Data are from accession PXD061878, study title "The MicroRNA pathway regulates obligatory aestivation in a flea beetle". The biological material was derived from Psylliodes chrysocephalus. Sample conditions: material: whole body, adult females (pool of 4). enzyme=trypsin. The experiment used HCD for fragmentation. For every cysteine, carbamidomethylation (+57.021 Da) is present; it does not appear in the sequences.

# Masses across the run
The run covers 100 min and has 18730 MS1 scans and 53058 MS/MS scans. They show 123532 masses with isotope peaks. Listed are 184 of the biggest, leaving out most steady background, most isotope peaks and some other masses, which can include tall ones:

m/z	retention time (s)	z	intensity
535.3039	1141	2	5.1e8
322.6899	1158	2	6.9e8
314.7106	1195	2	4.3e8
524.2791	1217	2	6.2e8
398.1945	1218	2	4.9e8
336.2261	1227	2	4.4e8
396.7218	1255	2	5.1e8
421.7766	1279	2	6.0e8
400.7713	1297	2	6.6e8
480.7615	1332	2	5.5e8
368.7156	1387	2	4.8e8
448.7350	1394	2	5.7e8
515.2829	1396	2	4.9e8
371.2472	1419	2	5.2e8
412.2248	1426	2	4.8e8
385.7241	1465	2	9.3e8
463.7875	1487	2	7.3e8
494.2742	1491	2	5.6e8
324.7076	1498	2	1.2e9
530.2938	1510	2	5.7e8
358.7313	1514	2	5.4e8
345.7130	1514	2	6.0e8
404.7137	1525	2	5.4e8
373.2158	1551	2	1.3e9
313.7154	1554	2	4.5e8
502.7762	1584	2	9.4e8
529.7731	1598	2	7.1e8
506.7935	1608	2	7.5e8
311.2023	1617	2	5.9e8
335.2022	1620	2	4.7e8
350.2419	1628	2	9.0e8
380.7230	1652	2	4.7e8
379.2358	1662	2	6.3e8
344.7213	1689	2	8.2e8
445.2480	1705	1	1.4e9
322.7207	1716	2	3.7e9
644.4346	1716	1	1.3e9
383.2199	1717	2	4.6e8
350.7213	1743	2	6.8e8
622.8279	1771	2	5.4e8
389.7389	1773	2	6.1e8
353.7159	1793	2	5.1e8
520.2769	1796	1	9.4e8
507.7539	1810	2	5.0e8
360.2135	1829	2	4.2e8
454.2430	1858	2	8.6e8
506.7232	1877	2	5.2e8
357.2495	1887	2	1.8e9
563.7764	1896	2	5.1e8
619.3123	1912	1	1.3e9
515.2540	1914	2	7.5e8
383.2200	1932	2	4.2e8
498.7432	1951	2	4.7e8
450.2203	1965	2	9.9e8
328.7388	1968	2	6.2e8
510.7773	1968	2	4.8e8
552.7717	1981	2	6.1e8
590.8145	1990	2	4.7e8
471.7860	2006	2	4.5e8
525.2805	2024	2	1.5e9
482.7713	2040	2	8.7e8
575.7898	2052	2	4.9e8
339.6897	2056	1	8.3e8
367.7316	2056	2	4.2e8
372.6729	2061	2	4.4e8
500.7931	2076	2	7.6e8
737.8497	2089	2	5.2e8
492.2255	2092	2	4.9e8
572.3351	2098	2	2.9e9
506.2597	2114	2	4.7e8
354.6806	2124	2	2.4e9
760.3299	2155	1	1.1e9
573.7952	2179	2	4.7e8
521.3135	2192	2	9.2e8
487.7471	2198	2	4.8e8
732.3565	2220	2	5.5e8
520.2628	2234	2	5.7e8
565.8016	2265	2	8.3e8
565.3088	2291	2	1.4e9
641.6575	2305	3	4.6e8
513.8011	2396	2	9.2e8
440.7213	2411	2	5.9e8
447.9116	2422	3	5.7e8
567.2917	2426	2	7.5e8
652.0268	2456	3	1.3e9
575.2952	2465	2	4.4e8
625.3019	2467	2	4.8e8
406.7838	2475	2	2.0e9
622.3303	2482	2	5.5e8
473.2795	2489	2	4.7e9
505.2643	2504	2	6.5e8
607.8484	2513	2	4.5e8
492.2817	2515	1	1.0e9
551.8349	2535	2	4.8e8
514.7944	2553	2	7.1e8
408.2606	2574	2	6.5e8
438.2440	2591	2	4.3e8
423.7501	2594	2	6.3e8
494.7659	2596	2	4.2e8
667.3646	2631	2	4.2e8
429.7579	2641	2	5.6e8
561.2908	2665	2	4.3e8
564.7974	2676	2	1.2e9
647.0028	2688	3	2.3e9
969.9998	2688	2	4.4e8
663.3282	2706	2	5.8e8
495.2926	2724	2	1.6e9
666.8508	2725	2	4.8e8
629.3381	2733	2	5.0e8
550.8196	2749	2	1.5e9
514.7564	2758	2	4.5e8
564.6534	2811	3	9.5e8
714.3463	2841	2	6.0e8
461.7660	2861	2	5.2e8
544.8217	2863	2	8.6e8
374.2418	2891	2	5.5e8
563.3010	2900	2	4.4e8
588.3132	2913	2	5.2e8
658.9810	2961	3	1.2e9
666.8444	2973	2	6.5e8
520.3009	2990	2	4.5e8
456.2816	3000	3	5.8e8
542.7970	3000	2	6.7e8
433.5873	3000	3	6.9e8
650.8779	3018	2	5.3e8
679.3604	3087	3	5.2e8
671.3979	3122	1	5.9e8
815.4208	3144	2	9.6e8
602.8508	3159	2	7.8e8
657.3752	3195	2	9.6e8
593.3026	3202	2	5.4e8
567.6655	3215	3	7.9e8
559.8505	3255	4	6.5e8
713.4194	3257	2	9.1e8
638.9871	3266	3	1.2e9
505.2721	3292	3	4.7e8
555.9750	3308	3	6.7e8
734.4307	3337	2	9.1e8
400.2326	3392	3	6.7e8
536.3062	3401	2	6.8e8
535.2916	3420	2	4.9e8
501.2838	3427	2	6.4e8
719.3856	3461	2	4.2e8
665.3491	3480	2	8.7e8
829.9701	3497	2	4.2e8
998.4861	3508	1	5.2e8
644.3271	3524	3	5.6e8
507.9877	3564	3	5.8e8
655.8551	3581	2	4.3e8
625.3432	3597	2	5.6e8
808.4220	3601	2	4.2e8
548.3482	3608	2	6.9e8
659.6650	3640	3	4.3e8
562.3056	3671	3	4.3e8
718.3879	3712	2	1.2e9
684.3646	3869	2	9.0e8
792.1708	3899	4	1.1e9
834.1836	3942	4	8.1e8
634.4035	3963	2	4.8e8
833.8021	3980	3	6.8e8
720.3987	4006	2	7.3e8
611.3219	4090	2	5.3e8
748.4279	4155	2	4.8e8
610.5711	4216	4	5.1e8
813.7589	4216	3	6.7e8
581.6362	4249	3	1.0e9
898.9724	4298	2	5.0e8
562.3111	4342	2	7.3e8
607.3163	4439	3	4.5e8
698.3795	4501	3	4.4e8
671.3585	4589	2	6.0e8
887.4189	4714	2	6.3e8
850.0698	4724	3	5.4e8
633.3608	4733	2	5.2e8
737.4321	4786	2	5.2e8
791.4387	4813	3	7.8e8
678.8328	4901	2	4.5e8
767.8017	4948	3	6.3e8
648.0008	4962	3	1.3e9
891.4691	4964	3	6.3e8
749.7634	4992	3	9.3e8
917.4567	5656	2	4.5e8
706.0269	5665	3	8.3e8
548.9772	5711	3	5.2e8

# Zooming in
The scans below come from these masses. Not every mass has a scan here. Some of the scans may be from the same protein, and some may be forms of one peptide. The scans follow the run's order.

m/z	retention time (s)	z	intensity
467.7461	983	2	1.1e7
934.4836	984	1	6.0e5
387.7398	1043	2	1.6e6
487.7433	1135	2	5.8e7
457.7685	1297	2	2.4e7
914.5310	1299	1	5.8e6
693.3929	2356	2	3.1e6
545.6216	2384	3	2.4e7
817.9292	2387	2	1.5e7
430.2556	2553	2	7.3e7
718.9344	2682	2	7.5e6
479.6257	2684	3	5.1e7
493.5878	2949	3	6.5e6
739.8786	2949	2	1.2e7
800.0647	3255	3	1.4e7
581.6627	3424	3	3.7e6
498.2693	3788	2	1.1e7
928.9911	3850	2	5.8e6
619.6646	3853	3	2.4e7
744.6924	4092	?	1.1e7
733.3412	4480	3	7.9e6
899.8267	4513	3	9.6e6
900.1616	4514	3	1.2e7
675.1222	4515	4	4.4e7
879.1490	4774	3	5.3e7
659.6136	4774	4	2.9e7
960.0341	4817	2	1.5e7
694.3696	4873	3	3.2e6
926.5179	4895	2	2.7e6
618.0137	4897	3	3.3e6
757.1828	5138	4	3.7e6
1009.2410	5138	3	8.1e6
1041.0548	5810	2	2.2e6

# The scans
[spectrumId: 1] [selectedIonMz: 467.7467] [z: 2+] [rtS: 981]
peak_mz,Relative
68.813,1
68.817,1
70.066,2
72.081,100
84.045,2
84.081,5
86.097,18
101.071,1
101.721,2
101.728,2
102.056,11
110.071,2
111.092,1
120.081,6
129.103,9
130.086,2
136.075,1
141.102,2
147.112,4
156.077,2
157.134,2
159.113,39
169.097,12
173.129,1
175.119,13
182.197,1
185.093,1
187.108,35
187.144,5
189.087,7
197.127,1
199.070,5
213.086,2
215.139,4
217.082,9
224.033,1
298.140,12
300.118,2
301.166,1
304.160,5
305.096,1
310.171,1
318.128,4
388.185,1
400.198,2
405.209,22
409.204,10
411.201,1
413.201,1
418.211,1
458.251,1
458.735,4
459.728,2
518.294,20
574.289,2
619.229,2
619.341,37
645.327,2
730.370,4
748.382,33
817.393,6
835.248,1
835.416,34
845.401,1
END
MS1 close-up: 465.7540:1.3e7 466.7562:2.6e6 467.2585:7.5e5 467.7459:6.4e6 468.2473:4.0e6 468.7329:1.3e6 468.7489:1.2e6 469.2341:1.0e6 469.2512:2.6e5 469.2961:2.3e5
Interpretation: VSETLTER - 99%
Protein: Prohibitin (PSYICH_LOCUS6938, A0A9P0CPU5)
Fragment matches: 72.081 immonium V, 84.045 immonium E-H2O, 86.097 immonium L/I, 102.056 immonium E, 159.113 a2, 169.097 b2-H2O, 175.119 y1, 187.108 b2, 187.144 TL-CO internal, 189.087 SE-CO internal, 197.127 TL-H2O internal, 199.070 SE-H2O internal, 215.139 TL internal, 217.082 SE internal, 298.140 b3-H2O, 300.118 SET-H2O internal, 301.166 y5-H2O++, 304.160 y2, 310.171 y5++, 318.128 SET internal, 388.185 y3-NH3, 405.209 y3, 409.204 y7-H2O++, 418.211 y7++, 458.735 precursor-H2O++, 518.294 y4, 619.341 y5, 730.370 y6-H2O, 748.382 y6, 835.416 y7

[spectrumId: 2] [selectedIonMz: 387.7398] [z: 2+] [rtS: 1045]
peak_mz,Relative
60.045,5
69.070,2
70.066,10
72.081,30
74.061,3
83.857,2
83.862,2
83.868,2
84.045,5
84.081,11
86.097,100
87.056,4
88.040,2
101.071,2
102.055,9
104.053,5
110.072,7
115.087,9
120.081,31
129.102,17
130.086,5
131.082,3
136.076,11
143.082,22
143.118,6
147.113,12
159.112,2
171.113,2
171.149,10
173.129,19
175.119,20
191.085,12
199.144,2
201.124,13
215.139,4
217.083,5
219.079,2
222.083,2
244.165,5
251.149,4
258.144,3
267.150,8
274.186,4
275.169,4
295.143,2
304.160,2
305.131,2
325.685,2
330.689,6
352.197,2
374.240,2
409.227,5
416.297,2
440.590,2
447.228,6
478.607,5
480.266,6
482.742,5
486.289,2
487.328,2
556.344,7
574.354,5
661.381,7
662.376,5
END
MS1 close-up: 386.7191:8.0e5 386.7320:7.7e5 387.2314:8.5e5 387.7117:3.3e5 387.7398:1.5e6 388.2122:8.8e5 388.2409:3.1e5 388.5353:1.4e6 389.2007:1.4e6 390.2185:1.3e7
Interpretation: SISLNLK - 35%; else SISIVQK - 25%
Another sequence also explains some of the peaks.
Fragment matches, taking the likeliest candidate: 60.045 a1, 84.081 immonium K-NH3, 86.097 immonium L/I, 87.056 immonium N, 129.102 y1-H2O, 130.086 y1-NH3, 147.113 y1, 173.129 a2, 201.124 b2, 244.165 y4++, 374.240 y3, 487.328 y4, 556.344 y5-H2O, 574.354 y5

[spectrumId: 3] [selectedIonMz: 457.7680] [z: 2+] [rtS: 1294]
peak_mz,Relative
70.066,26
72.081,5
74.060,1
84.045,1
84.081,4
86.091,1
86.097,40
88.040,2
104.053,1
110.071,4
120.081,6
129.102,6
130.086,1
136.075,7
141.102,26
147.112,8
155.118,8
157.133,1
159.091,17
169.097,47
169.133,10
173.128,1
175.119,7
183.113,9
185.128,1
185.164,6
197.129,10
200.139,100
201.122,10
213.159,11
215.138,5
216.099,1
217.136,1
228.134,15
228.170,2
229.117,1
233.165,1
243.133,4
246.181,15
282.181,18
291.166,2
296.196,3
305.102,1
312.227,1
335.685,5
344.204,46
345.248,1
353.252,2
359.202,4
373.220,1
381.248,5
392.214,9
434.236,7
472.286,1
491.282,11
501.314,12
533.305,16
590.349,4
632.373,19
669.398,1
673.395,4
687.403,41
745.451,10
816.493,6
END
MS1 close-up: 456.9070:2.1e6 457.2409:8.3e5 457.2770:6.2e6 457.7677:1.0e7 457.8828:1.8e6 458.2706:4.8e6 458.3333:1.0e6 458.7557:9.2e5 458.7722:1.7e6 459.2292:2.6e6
Interpretation: NIPVVTGSK - 99%
Protein: Prohibitin (PSYICH_LOCUS6938, A0A9P0CPU5)
Fragment matches: 70.066 immonium P, 72.081 immonium V, 74.060 immonium T, 84.081 immonium K-NH3, 86.097 immonium L/I, 129.102 y1-H2O, 130.086 y1-NH3, 147.112 y1, 169.133 PV-CO internal, 173.128 VT-CO internal, 183.113 VT-H2O internal, 197.129 PV internal, 200.139 a2, 201.122 VT internal, 228.134 b2, 291.166 y3, 296.196 PVV internal, 344.204 y7++, 392.214 y4, 491.282 y5, 590.349 y6, 669.398 y7-H2O, 687.403 y7

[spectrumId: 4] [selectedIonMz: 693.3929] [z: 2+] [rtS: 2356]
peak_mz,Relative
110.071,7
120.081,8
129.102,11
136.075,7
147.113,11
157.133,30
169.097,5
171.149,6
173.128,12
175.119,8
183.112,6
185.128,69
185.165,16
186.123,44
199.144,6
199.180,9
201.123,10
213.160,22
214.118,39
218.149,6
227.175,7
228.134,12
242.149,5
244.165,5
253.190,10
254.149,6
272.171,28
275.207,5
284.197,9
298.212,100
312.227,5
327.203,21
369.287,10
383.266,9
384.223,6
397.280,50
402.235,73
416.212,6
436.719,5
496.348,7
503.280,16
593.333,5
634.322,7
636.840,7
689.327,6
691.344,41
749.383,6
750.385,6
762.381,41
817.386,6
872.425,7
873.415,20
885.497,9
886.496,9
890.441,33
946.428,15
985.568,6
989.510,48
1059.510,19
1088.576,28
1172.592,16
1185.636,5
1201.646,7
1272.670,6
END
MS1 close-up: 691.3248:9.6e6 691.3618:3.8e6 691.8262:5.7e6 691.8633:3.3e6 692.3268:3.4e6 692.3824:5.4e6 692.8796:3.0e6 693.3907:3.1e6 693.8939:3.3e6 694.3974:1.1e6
Interpretation: AIIVVQAGMTPSAK - 99%
Protein: DNA-directed RNA polymerases I, II, and III subunit RPABC1 (PSYICH_LOCUS11312, A0A9P0GJC0)
Fragment matches: 129.102 y1-H2O, 147.113 y1, 157.133 a2, 171.149 VV-CO internal, 185.128 b2, 185.165 IV-CO internal, 199.144 VV internal, 199.180 II-CO internal, 201.123 y2-NH3, 213.160 IV internal, 218.149 y2, 227.175 II internal, 228.134 VQ internal, 298.212 b3, 312.227 IVV internal, 327.203 VVQ internal, 369.287 a4, 384.223 y4-H2O, 397.280 b4, 402.235 y4, 436.719 y9-H2O++, 496.348 b5, 503.280 y5, 634.322 y6, 691.344 y7, 762.381 y8, 872.425 y9-H2O, 873.415 y9-NH3, 890.441 y9, 989.510 y10, 1088.576 y11

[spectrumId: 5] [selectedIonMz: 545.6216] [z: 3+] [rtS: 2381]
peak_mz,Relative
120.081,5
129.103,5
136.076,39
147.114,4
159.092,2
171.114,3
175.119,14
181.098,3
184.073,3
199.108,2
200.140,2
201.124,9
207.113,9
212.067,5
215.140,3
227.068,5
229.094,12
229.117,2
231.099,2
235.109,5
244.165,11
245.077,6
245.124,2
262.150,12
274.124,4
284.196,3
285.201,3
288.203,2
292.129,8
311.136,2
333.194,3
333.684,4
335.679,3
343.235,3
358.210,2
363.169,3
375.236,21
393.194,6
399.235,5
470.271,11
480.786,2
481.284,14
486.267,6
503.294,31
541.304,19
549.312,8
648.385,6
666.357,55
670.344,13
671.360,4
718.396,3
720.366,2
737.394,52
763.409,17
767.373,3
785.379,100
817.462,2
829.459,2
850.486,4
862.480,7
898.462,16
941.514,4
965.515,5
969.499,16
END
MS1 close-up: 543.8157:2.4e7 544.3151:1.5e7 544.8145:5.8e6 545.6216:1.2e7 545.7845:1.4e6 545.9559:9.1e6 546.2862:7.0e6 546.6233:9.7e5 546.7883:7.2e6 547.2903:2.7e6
Interpretation: RIEAAEDIAYQLSR - 99%
Protein: Prohibitin (PSYICH_LOCUS6938, A0A9P0CPU5)
Fragment matches: 136.076 immonium Y, 175.119 y1, 201.124 LS internal, 207.113 AY-CO internal, 227.068 ED-H2O internal, 229.117 DI internal, 235.109 AY internal, 245.077 ED internal, 245.124 y2-NH3, 262.150 y2, 292.129 YQ internal, 333.684 y5++, 335.679 b6++, 358.210 y3-NH3, 363.169 AYQ internal, 375.236 y3, 393.194 b7++, 399.235 b3, 470.271 b4, 486.267 y4-NH3, 503.294 y4, 541.304 b5, 666.357 y5, 720.366 y6-NH3, 737.394 y6, 767.373 b7-H2O, 785.379 b7, 850.486 y7, 898.462 b8, 965.515 y8, 969.499 b9

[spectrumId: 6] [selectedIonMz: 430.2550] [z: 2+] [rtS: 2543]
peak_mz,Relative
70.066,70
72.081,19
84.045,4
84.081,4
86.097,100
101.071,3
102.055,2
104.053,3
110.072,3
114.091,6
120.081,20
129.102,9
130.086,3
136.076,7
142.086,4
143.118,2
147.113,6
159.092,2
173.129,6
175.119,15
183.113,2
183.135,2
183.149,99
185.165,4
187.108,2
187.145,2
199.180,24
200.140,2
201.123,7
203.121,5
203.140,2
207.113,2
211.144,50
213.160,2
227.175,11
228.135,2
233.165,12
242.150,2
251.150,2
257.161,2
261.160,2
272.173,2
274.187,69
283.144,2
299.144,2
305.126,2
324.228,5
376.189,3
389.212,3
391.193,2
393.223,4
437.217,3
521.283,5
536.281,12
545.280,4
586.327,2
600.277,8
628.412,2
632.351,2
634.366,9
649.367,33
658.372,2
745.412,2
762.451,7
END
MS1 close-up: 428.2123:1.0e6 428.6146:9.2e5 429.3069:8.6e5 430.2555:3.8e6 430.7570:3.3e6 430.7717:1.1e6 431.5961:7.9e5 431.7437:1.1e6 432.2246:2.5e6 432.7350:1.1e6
Interpretation: PIIFDVR - 99%
Protein: Prohibitin (PSYICH_LOCUS6938, A0A9P0CPU5)
Fragment matches: 70.066 immonium P, 72.081 immonium V, 86.097 immonium L/I, 120.081 immonium F, 175.119 y1, 183.149 a2, 199.180 II-CO internal, 211.144 b2, 227.175 II internal, 233.165 IF-CO internal, 257.161 y2-NH3, 261.160 IF internal, 274.187 y2, 324.228 b3, 376.189 IFD internal, 389.212 y3, 536.281 y4, 586.327 b5, 649.367 y5, 762.451 y6

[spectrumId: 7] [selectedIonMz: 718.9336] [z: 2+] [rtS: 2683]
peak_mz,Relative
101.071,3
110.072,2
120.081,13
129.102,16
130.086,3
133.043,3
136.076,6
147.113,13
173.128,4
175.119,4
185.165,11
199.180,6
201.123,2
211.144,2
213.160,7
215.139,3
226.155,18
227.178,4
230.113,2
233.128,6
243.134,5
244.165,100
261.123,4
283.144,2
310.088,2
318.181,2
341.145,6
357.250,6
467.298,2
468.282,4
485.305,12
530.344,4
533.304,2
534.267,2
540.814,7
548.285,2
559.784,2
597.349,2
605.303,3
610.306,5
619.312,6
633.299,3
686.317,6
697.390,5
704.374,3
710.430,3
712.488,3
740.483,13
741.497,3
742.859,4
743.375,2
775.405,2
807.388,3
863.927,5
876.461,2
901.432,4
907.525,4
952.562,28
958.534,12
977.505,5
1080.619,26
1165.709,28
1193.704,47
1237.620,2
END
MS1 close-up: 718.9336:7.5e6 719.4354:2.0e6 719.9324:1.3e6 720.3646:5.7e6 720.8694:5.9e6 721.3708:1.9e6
Interpretation: ILFRPIPDQLPK - 99%
Protein: Prohibitin (PSYICH_LOCUS6938, A0A9P0CPU5)
Fragment matches: 101.071 immonium Q, 120.081 immonium F, 129.102 y1-H2O, 130.086 y1-NH3, 147.113 y1, 199.180 a2, 211.144 PI internal, 226.155 y2-H2O, 227.178 b2, 244.165 y2, 341.145 PDQ internal, 357.250 y3, 467.298 y4-H2O, 468.282 y4-NH3, 485.305 y4, 530.344 b4, 540.814 b9++, 697.390 y6, 712.488 a6, 740.483 b6, 907.525 y8, 952.562 b8, 1080.619 b9, 1165.709 a10, 1193.704 b10

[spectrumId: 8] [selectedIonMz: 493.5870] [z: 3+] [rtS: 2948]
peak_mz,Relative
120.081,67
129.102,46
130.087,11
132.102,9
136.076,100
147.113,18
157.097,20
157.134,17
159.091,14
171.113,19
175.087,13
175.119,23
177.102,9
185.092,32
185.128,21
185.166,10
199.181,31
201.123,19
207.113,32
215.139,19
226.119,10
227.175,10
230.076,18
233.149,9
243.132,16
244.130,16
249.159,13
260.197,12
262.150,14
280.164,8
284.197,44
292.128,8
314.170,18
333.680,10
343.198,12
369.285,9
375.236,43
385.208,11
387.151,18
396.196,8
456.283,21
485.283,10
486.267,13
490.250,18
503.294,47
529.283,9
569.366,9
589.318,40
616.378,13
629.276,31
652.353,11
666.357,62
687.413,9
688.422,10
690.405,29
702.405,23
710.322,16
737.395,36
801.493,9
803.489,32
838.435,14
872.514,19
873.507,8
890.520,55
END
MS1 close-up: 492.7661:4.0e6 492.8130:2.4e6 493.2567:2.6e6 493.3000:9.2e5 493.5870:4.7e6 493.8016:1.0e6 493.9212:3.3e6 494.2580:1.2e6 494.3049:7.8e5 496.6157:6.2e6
Against scan 5, the neutral mass is about 156.10 Da lighter. Recurring here: scan 5's y1, y2, y3, y4, y5, y5++ and y6. Shifted by that mass: scan 5's b3 to 243.132 (b2 here), b4 to 314.170 (b3 here), b5 to 385.208 (b4 here), b7 to 629.276 (b6 here).
Interpretation: IEAAEDIAYQLSR - 99%
Protein: Prohibitin (PSYICH_LOCUS6938, A0A9P0CPU5)
Fragment matches: 136.076 immonium Y, 175.119 y1, 215.139 a2, 243.132 b2, 262.150 y2, 314.170 b3, 333.680 y5++, 375.236 y3, 385.208 b4, 387.151 AAED internal, 485.283 y4-H2O, 486.267 y4-NH3, 503.294 y4, 629.276 b6, 666.357 y5, 737.395 y6

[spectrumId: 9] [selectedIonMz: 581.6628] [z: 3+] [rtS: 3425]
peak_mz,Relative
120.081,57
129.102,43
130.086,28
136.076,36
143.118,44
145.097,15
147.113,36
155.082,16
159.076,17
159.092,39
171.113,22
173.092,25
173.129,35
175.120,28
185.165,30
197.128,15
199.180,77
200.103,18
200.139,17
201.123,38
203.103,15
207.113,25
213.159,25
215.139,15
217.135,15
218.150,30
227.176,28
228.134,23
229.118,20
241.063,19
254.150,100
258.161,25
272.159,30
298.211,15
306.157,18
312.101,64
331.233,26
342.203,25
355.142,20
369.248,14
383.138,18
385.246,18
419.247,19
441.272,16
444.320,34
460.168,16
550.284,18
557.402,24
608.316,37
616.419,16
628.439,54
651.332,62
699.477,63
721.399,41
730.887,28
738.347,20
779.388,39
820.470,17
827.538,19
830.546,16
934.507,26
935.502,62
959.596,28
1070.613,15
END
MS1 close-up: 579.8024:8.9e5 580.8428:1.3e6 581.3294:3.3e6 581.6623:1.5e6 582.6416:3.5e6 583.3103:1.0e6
Interpretation: ATVISAEGDAQAAILLAK at M+1 - 99%
Protein: Prohibitin (PSYICH_LOCUS6938, A0A9P0CPU5)
Fragment matches: 129.102 y1-H2O, 130.086 y1-NH3, 145.097 a2, 147.113 y1, 155.082 b2-H2O, 173.092 b2, 200.139 y2-H2O, 201.123 y2-NH3, 218.150 y2, 254.150 b3-H2O, 272.159 b3, 298.211 AIL internal, 331.233 y3, 369.248 AAIL internal, 385.246 b4, 441.272 y9-NH3++, 444.320 y4, 557.402 y5, 628.439 y6, 699.477 y7, 827.538 y8, 1070.613 y11

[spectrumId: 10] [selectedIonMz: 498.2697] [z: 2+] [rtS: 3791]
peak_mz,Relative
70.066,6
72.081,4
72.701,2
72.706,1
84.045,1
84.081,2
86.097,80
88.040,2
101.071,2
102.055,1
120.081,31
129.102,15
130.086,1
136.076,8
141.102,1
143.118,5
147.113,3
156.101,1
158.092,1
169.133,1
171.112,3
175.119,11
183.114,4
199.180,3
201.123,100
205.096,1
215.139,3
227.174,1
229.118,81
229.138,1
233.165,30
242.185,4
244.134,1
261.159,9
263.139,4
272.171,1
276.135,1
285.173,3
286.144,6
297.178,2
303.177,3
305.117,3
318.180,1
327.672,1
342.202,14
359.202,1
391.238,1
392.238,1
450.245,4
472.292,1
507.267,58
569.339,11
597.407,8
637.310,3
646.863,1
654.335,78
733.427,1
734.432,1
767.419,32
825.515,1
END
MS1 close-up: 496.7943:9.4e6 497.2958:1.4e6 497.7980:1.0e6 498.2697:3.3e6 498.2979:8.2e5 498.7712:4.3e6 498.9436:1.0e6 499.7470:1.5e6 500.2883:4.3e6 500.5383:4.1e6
Interpretation: DLLFGFQR - 99%
Protein: ABC transporter domain-containing protein (PSYICH_LOCUS1086, A0A9P0CH90)
Fragment matches: 84.045 immonium Q-NH3, 86.097 immonium L/I, 88.040 a1, 101.071 immonium Q, 120.081 immonium F, 158.092 y1-NH3, 175.119 y1, 199.180 LL-CO internal, 201.123 a2, 205.096 FG internal, 227.174 LL internal, 229.118 b2, 233.165 LF-CO internal, 261.159 LF internal, 276.135 FQ internal, 303.177 y2, 318.180 LFG internal, 327.672 y5++, 342.202 b3, 450.245 y3, 507.267 y4, 637.310 y5-NH3, 654.335 y5, 767.419 y6

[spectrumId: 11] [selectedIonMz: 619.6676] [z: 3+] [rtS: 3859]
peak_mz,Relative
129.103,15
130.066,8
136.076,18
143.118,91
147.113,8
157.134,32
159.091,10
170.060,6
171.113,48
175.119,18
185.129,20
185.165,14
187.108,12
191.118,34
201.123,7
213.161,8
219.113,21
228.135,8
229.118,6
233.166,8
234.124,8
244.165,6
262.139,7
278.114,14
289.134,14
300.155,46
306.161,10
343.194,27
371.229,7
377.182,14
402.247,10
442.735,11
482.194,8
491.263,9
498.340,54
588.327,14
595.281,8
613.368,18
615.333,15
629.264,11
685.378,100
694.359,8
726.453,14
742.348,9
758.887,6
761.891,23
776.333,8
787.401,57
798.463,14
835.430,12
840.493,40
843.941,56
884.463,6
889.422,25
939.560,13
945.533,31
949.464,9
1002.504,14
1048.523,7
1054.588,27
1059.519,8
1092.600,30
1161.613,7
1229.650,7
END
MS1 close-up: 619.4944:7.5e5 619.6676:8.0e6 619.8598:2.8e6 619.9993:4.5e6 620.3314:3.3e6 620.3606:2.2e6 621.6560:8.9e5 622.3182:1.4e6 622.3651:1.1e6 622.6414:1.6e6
Interpretation: AVIGEGTHFFIPWVQR - 99%
Protein: Prohibitin (PSYICH_LOCUS6938, A0A9P0CPU5)
Fragment matches: 143.118 a2, 159.091 immonium W, 171.113 b2, 175.119 y1, 185.165 VI-CO internal, 213.161 VI internal, 228.135 VQ internal, 300.155 IGE internal, 343.194 y5++, 402.247 y3, 588.327 y4, 615.333 y9++, 685.378 y5, 758.887 y12++, 787.401 y13++, 798.463 y6, 835.430 y14-NH3++, 843.941 y14++, 884.463 y15-H2O++, 945.533 y7, 1059.519 b10, 1092.600 y8, 1229.650 y9

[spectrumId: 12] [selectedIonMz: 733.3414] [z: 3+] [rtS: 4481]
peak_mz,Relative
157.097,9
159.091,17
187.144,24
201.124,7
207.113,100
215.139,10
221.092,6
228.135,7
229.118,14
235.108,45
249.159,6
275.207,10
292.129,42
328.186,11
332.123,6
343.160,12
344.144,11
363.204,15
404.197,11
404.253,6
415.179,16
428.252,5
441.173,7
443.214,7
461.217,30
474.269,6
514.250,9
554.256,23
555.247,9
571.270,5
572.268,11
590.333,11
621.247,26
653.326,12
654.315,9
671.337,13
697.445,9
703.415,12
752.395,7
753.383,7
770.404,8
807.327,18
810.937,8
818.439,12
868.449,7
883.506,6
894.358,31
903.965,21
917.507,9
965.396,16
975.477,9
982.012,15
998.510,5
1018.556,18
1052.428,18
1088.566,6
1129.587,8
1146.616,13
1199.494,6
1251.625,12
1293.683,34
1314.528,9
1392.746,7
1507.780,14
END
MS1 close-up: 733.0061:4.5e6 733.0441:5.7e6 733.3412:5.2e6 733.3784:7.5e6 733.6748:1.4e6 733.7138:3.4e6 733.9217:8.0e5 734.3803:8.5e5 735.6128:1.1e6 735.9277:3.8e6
Interpretation: unidentified

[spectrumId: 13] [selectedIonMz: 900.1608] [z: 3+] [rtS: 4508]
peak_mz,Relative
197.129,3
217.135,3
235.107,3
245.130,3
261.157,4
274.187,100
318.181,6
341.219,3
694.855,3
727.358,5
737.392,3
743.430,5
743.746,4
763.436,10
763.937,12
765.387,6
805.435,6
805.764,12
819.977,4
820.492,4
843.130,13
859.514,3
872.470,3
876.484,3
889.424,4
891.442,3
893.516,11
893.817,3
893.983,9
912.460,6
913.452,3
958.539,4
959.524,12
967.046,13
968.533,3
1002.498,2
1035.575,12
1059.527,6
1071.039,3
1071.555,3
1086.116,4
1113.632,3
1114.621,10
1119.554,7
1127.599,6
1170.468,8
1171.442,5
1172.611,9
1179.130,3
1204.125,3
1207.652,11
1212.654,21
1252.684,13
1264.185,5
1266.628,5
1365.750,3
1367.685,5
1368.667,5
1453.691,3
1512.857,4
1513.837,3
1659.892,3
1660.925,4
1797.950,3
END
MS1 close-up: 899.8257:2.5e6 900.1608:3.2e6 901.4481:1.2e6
Interpretation: AVIGEGTHFFIPWVQRPIIFDVR at M+1 - 99%
Protein: Prohibitin (PSYICH_LOCUS6938, A0A9P0CPU5)
Fragment matches: 274.187 y2, 341.219 b4, 737.392 a8, 763.436 y12++, 763.937 y12++ M+1, 765.387 b8, 805.435 y20+++, 805.764 y20+++ M+1, 819.977 y13++, 843.130 y21+++, 859.514 y7, 893.516 y14++, 893.817 precursor-H2O+++, 912.460 b9, 958.539 y15-NH3++, 967.046 y15++, 1035.575 y16++, 1059.527 b10, 1114.621 y18++, 1172.611 b11, 1179.130 y19++, 1204.125 b21-NH3++, 1207.652 y20++, 1212.654 b21++, 1264.185 y21++

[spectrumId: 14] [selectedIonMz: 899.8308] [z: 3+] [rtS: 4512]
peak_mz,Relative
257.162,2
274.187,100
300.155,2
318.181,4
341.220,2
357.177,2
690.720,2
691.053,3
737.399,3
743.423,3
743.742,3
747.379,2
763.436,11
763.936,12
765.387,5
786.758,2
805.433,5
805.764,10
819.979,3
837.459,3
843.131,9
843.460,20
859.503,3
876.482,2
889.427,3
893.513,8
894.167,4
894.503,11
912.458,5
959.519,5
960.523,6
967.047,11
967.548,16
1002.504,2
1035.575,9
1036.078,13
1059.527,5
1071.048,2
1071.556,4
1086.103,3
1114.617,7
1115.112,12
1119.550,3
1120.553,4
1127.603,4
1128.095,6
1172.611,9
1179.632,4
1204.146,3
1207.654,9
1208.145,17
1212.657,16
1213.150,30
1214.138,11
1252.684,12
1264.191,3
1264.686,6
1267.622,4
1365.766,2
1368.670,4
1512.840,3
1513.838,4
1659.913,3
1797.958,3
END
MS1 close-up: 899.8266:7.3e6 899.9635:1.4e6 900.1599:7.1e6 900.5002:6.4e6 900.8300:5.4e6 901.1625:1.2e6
Against scan 11, the neutral mass is about 840.49 Da heavier. Shared peaks include that scan's b10. Shifted by that mass, divided by the ion's charge: that scan's y5++ to 763.436 (y12++ here), y9++ to 1035.575 (y16++ here), y13++ to 1207.654 (y20++ here), y14++ to 1264.191 (y21++ here).
Interpretation: AVIGEGTHFFIPWVQRPIIFDVR - 99%
Protein: Prohibitin (PSYICH_LOCUS6938, A0A9P0CPU5)
Fragment matches: 257.162 y2-NH3, 274.187 y2, 300.155 IGE internal, 341.220 b4, 357.177 IGEG internal, 737.399 a8, 747.379 b8-H2O, 763.436 y12++, 763.936 y12++ M+1, 765.387 b8, 805.433 y20+++, 805.764 y20+++ M+1, 819.979 y13++, 843.131 y21+++, 843.460 y21+++ M+1, 859.503 y7, 893.513 y14++, 912.458 b9, 959.519 b17-H2O++, 967.047 y15++, 967.548 y15++ M+1, 1035.575 y16++, 1036.078 y16++ M+1, 1059.527 b10, 1086.103 y17++, 1114.617 y18++, 1115.112 y18++ M+1, 1172.611 b11, 1204.146 b21-NH3++, 1207.654 y20++, 1208.145 y20++ M+1, 1212.657 b21++, 1213.150 b21++ M+1, 1264.191 y21++, 1264.686 y21++ M+1

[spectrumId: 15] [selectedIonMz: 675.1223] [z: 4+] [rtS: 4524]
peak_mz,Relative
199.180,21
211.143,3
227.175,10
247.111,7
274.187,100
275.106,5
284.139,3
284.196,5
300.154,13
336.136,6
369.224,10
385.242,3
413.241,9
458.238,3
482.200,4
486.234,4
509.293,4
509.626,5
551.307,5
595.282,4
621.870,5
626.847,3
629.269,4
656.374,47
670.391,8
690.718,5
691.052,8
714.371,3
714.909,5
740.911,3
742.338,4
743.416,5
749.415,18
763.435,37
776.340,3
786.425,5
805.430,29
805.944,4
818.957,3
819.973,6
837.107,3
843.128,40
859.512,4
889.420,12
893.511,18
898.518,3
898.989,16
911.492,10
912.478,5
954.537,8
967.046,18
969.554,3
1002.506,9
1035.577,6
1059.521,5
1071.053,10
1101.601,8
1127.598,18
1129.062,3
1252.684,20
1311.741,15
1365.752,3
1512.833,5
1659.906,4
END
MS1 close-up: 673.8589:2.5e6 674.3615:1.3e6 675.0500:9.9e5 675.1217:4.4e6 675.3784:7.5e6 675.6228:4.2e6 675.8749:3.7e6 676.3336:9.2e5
Same neutral mass as scan 14, at another charge and at about the same time. The peaks in common include that scan's y7, y12++, y13++, y14++, y15++, y16++, y20+++ and y21+++.
Interpretation: AVIGEGTHFFIPWVQRPIIFDVR - 99%
Protein: Prohibitin (PSYICH_LOCUS6938, A0A9P0CPU5)
Fragment matches: 211.143 IP internal, 274.187 y2, 284.139 PW internal, 284.196 b3, 300.154 IGE internal, 509.293 y12+++, 509.626 y12+++ M+1, 621.870 y10++, 690.718 y16+++, 691.052 y16+++ M+1, 714.909 y11++, 743.416 y18+++, 763.435 y12++, 786.425 y19+++, 805.430 y20+++, 819.973 y13++, 843.128 y21+++, 859.512 y7, 893.511 y14++, 967.046 y15++, 1035.577 y16++, 1059.521 b10
Probable co-eluting peptide: ILGELWPLFGGELTKPPR (3+), giving 227.175 b2, 369.224 y3, 413.241 b4, 954.537 y9, 1101.601 y10, 1311.741 y12

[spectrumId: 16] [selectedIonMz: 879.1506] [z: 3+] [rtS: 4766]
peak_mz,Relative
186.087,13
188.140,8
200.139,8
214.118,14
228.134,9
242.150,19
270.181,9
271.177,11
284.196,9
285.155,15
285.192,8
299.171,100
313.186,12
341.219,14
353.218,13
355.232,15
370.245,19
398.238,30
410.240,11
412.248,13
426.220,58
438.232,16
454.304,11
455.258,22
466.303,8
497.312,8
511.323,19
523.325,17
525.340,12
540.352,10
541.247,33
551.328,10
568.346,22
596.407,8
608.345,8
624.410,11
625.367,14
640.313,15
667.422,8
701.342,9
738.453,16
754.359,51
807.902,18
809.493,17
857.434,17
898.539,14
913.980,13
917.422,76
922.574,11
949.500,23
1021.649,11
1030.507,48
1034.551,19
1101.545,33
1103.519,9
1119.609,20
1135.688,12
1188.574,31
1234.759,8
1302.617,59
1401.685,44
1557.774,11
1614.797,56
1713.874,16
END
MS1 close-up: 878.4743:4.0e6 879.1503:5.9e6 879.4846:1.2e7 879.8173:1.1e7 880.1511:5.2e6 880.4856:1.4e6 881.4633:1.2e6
Interpretation: IGQVGLGIALVGGVVNSALYNVDGGHR - 99%
Protein: Prohibitin (PSYICH_LOCUS6938, A0A9P0CPU5)
Fragment matches: 186.087 GQ internal, 200.139 QV-CO internal, 214.118 VN internal, 228.134 QV internal, 242.150 GIA internal, 270.181 VGL internal, 271.177 a3, 284.196 LGI internal, 285.155 GQV internal, 299.171 b3, 313.186 VVN internal, 341.219 GLGI internal, 355.232 LGIA internal, 370.245 a4, 398.238 b4, 426.220 y4, 438.232 b5-NH3, 455.258 b5, 540.352 a6, 541.247 y5, 568.346 b6, 608.345 b7-NH3, 625.367 b7, 640.313 y6, 701.342 y13++, 738.453 b8, 754.359 y7, 807.902 y16++, 809.493 b9, 857.434 y17++, 913.980 y18++, 917.422 y8, 922.574 b10, 949.500 y19++, 1021.649 b11, 1030.507 y9, 1034.551 y21++, 1101.545 y10, 1119.609 y23++, 1135.688 b13, 1188.574 y11, 1234.759 b14, 1302.617 y12, 1401.685 y13, 1557.774 y15, 1614.797 y16, 1713.874 y17

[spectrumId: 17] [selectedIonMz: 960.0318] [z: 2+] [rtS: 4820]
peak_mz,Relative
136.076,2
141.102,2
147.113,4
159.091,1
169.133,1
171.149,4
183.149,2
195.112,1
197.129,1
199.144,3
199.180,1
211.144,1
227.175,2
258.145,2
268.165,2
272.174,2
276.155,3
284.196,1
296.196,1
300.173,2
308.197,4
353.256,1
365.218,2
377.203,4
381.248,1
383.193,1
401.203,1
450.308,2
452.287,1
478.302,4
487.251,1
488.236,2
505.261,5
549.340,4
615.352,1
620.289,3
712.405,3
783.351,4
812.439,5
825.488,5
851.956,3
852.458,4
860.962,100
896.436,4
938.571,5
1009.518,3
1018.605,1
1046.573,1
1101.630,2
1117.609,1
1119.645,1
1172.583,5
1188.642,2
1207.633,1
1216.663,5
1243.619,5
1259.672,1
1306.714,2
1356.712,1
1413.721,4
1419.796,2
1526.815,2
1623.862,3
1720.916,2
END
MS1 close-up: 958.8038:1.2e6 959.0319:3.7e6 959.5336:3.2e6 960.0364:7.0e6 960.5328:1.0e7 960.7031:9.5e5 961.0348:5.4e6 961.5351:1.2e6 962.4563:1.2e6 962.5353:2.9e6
Interpretation: no reliable match

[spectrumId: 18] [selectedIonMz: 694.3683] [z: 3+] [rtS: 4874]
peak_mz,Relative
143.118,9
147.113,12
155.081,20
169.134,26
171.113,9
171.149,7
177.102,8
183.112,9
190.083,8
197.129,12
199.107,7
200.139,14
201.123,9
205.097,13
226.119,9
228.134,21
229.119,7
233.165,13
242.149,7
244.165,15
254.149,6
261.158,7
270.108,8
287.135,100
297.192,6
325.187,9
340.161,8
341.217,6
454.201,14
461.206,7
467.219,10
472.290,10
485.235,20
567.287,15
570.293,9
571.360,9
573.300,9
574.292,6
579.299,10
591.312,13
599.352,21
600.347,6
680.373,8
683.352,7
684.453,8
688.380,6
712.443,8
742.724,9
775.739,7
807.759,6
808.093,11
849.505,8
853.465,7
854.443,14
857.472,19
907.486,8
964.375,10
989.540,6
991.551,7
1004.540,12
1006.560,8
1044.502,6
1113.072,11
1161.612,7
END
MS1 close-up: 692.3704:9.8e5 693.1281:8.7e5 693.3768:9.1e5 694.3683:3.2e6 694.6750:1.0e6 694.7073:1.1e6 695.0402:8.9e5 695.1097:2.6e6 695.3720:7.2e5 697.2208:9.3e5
Interpretation: QVSYLPGGQNLLLNVPTPGN - 90%
Protein: Prohibitin (PSYICH_LOCUS6938, A0A9P0CPU5)
Fragment matches: 190.083 y2, 200.139 a2, 228.134 b2, 270.108 y3-NH3, 287.135 y3, 325.187 LPGG internal, 340.161 PGGQ internal, 341.217 NLL internal, 454.201 PGGQN internal, 461.206 b4-NH3, 485.235 y5, 567.287 PGGQNL internal, 573.300 b5-H2O, 574.292 b5-NH3, 591.312 b5, 907.486 y9-NH3, 1044.502 b10

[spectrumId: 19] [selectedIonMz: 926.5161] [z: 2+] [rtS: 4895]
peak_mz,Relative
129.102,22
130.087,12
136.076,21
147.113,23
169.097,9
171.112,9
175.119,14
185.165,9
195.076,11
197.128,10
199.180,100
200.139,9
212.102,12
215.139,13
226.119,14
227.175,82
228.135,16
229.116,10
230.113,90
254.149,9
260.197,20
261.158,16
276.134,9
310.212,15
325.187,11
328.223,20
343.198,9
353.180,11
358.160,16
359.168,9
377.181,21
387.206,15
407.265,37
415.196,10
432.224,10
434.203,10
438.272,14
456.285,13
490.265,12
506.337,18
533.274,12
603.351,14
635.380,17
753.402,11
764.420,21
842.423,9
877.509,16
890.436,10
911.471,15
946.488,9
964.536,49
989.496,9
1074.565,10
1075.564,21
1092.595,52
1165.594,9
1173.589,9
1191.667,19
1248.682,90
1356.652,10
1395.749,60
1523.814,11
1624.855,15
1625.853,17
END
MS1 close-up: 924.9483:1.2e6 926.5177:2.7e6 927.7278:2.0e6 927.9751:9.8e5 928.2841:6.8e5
Interpretation: LITQFGVQSLEEVFLK at M+1 - 99%
Protein: ABC transporter domain-containing protein (PSYICH_LOCUS1086, A0A9P0CH90)
Fragment matches: 129.102 y1-H2O, 130.087 y1-NH3, 147.113 y1, 197.128 IT-H2O internal, 199.180 a2, 200.139 VQ-CO internal, 212.102 TQ-H2O internal, 215.139 IT internal, 227.175 b2, 228.135 VQ internal, 229.116 EV internal, 230.113 TQ internal, 260.197 y2, 261.158 FL internal, 276.134 QF internal, 310.212 b3-H2O, 325.187 ITQ-H2O internal, 328.223 b3, 343.198 ITQ internal, 358.160 EEV internal, 377.181 TQF internal, 407.265 y3, 432.224 QFGV internal, 434.203 TQFG internal, 438.272 b4-H2O, 456.285 b4, 490.265 ITQF internal, 506.337 y4, 603.351 b5, 635.380 y5, 753.402 y13-H2O++, 764.420 y6, 877.509 y7, 964.536 y8, 1075.564 y9-NH3, 1092.595 y9, 1191.667 y10, 1248.682 y11, 1395.749 y12, 1523.814 y13, 1624.855 y14, 1625.853 y14 M+1

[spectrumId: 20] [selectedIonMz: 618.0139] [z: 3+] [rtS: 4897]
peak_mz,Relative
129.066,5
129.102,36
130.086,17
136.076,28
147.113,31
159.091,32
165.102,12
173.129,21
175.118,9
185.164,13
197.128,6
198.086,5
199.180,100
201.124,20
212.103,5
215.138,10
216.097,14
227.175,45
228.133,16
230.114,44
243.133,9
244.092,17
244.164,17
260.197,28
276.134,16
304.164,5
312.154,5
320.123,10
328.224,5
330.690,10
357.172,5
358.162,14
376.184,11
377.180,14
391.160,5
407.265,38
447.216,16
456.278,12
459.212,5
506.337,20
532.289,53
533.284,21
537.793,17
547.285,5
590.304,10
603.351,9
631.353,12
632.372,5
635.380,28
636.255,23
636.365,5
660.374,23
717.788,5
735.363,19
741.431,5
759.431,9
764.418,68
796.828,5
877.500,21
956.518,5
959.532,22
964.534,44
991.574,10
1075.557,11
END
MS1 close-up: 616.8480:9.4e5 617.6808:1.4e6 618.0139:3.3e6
Interpretation: LITQFGVQSLEEVFLK at M+1 - 99%
Protein: ABC transporter domain-containing protein (PSYICH_LOCUS1086, A0A9P0CH90)
Fragment matches: 129.102 y1-H2O, 130.086 y1-NH3, 147.113 y1, 173.129 SL-CO internal, 197.128 IT-H2O internal, 198.086 QS-H2O internal, 199.180 a2, 201.124 SL internal, 212.103 TQ-H2O internal, 215.138 IT internal, 216.097 QS internal, 227.175 b2, 228.133 VQ internal, 230.114 TQ internal, 243.133 LE internal, 260.197 y2, 276.134 QF internal, 304.164 FGV internal, 328.224 b3, 358.162 EEV internal, 376.184 EVF internal, 377.180 TQF internal, 407.265 y3, 456.278 b4, 506.337 y4, 537.793 y9-H2O++, 603.351 b5, 632.372 a6, 635.380 y5, 660.374 b6, 741.431 b7-H2O, 759.431 b7, 764.418 y6, 877.500 y7, 956.518 b9-H2O, 964.534 y8, 1075.557 y9-NH3

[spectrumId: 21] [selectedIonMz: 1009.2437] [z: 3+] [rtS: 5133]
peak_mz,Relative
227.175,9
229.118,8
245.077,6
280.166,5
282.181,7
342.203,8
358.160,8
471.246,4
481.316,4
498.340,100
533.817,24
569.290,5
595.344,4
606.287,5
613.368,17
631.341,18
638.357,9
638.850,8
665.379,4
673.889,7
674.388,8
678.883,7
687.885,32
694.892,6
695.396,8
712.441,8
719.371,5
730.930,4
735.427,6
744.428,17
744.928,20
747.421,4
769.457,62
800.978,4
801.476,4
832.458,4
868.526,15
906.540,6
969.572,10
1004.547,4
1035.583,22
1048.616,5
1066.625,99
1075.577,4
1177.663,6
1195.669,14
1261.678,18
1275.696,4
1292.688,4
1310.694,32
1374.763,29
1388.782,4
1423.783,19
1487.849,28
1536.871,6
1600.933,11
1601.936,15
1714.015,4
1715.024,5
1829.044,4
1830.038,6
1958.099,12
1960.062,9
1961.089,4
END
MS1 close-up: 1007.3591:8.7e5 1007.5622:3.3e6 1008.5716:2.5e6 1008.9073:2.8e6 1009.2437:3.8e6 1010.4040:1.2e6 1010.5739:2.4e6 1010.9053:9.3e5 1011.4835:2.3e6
Interpretation: VSLAATLLHEPELLILDEPTVGVDPLLR at M+2 - 99%
Protein: ABC transporter domain-containing protein (PSYICH_LOCUS1086, A0A9P0CH90)
Fragment matches: 227.175 LL internal, 229.118 LD internal, 245.077 DE internal, 282.181 b3-H2O, 342.203 ILD internal, 358.160 LDE internal, 471.246 ILDE internal, 481.316 y4-NH3, 498.340 y4, 533.817 y10++, 569.290 PTVGVD internal, 613.368 y5, 631.341 b12++, 678.883 b13-H2O++, 687.885 b13++, 712.441 y6, 735.427 b14-H2O++, 744.428 b14++, 744.928 b14++ M+1, 769.457 y7, 800.978 b15++, 801.476 b15++ M+1, 868.526 y8, 906.540 b9, 969.572 y9, 1035.583 b10, 1048.616 y10-H2O, 1066.625 y10, 1177.663 y11-H2O, 1195.669 y11, 1261.678 b12, 1292.688 y12-H2O, 1310.694 y12, 1374.763 b13, 1423.783 y13, 1487.849 b14, 1536.871 y14, 1600.933 b15, 1601.936 b15 M+1, 1714.015 b16, 1715.024 b16 M+1, 1829.044 b17, 1830.038 b17 M+1, 1958.099 b18

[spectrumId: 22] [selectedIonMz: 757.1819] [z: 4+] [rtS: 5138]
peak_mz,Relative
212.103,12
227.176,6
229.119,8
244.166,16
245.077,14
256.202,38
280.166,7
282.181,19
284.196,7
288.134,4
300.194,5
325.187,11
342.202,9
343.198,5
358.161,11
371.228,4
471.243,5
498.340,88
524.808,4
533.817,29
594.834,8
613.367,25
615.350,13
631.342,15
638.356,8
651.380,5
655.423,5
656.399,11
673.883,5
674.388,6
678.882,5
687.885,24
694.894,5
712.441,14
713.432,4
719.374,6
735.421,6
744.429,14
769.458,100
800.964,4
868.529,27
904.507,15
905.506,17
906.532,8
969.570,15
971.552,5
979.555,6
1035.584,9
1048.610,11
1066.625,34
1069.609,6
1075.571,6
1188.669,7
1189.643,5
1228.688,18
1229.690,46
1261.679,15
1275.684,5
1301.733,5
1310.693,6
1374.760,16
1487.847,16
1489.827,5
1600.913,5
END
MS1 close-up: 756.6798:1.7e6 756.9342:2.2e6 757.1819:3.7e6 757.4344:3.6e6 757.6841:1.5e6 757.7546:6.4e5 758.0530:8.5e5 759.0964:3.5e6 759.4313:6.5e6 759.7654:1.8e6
Interpretation: VSLAATLLHEPELLILDEPTVGVDPLLR at M+2 - 99%
Protein: ABC transporter domain-containing protein (PSYICH_LOCUS1086, A0A9P0CH90)
Fragment matches: 227.176 LL internal, 229.119 LD internal, 245.077 DE internal, 282.181 b3-H2O, 300.194 b3, 342.202 ILD internal, 343.198 SLAA internal, 358.161 LDE internal, 371.228 b4, 471.243 ILDE internal, 498.340 y4, 524.808 y10-H2O++, 533.817 y10++, 613.367 y5, 631.342 b12++, 656.399 b7, 678.882 b13-H2O++, 687.885 b13++, 712.441 y6, 735.421 b14-H2O++, 744.429 b14++, 769.458 y7, 800.964 b15++, 868.529 y8, 906.532 b9, 969.570 y9, 979.555 b18++, 1035.584 b10, 1048.610 y10-H2O, 1066.625 y10, 1261.679 b12, 1310.693 y12, 1374.760 b13, 1487.847 b14

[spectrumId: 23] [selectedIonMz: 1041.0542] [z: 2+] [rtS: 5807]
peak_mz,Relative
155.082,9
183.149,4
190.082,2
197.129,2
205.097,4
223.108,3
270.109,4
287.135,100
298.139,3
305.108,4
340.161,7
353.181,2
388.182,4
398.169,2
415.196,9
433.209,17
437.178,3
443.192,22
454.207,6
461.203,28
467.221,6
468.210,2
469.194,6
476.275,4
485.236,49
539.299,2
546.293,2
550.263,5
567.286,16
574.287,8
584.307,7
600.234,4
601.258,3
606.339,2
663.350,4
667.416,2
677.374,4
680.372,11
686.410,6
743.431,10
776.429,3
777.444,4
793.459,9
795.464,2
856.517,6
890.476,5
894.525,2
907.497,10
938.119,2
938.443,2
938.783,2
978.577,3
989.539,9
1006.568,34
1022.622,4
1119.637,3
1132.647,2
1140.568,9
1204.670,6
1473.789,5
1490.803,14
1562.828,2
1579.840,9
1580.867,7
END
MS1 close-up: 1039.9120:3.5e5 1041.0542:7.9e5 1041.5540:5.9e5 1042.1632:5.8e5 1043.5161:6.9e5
The same neutral mass as scan 18, at another charge, but 16 min later. Shared peaks include that scan's y2, y3 and y5.
Interpretation: QVSYLPGGQNLLLNVPTPGN - 90%
Protein: Prohibitin (PSYICH_LOCUS6938, A0A9P0CPU5)
Fragment matches: 155.082 PG internal, 190.082 y2, 197.129 VP internal, 270.109 y3-NH3, 287.135 y3, 298.139 b3-NH3, 340.161 PGGQ internal, 353.181 PTPG internal, 388.182 y4, 454.207 PGGQN internal, 461.203 b4-NH3, 467.221 y5-H2O, 468.210 y5-NH3, 485.236 y5, 567.286 PGGQNL internal, 574.287 b5-NH3, 584.307 y6, 907.497 y9-NH3, 1140.568 b11-NH3, 1490.803 y15, 1579.840 b15-NH3

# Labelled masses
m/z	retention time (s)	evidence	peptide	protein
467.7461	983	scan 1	VSETLTER	Prohibitin (A0A9P0CPU5)
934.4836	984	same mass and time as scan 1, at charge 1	VSETLTER	Prohibitin (A0A9P0CPU5)
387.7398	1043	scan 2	SISLNLK (only a guess)	-
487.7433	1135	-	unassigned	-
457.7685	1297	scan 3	NIPVVTGSK	Prohibitin (A0A9P0CPU5)
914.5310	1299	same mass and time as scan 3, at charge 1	NIPVVTGSK	Prohibitin (A0A9P0CPU5)
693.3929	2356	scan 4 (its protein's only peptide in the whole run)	AIIVVQAGMTPSAK	DNA-directed RNA polymerases I, II, and III subunit RPABC1 (A0A9P0GJC0) (rests on one peptide)
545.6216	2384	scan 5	RIEAAEDIAYQLSR	Prohibitin (A0A9P0CPU5)
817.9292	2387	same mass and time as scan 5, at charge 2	RIEAAEDIAYQLSR	Prohibitin (A0A9P0CPU5)
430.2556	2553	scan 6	PIIFDVR	Prohibitin (A0A9P0CPU5)
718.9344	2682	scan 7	ILFRPIPDQLPK	Prohibitin (A0A9P0CPU5)
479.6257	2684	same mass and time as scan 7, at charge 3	ILFRPIPDQLPK	Prohibitin (A0A9P0CPU5)
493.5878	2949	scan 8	IEAAEDIAYQLSR	Prohibitin (A0A9P0CPU5)
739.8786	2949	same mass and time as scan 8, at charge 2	IEAAEDIAYQLSR	Prohibitin (A0A9P0CPU5)
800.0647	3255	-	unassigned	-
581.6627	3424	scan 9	ATVISAEGDAQAAILLAK at M+1	Prohibitin (A0A9P0CPU5)
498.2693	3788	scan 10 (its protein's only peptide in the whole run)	DLLFGFQR	ABC transporter domain-containing protein (A0A9P0CH90) (rests on one peptide)
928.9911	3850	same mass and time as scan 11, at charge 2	AVIGEGTHFFIPWVQR	Prohibitin (A0A9P0CPU5)
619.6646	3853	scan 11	AVIGEGTHFFIPWVQR	Prohibitin (A0A9P0CPU5)
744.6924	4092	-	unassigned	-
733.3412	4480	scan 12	unassigned	-
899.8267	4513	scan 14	AVIGEGTHFFIPWVQRPIIFDVR	Prohibitin (A0A9P0CPU5)
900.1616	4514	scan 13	AVIGEGTHFFIPWVQRPIIFDVR at M+1	Prohibitin (A0A9P0CPU5)
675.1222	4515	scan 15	AVIGEGTHFFIPWVQRPIIFDVR	Prohibitin (A0A9P0CPU5)
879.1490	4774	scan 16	IGQVGLGIALVGGVVNSALYNVDGGHR	Prohibitin (A0A9P0CPU5)
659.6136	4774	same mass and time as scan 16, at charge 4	IGQVGLGIALVGGVVNSALYNVDGGHR	Prohibitin (A0A9P0CPU5)
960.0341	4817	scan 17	unassigned	-
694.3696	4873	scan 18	QVSYLPGGQNLLLNVPTPGN	Prohibitin (A0A9P0CPU5)
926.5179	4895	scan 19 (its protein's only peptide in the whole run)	LITQFGVQSLEEVFLK at M+1	ABC transporter domain-containing protein (A0A9P0CH90) (rests on one peptide)
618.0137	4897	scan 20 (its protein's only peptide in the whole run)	LITQFGVQSLEEVFLK at M+1	ABC transporter domain-containing protein (A0A9P0CH90) (rests on one peptide)
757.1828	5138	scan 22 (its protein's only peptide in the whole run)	VSLAATLLHEPELLILDEPTVGVDPLLR at M+2	ABC transporter domain-containing protein (A0A9P0CH90) (rests on one peptide)
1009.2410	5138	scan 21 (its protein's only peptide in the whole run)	VSLAATLLHEPELLILDEPTVGVDPLLR at M+2	ABC transporter domain-containing protein (A0A9P0CH90) (rests on one peptide)
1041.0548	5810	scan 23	QVSYLPGGQNLLLNVPTPGN	Prohibitin (A0A9P0CPU5)

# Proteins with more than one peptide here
- Scans 1, 3, 5, 6, 7, 8, 9, 11, 13, 14, 15, 16, 18 and 23: 11 peptides of Prohibitin (PSYICH_LOCUS6938, A0A9P0CPU5). These scans cover residues 10-36, 49-71, 76-84, 95-106, 151-158, 210-227, 241-254 and 257-276 of its 276 residues.
- Scans 10, 19, 20, 21 and 22: 3 peptides of ABC transporter domain-containing protein (PSYICH_LOCUS1086, A0A9P0CH90). These scans cover residues 172-199, 250-265 and 523-530 of its 763 residues.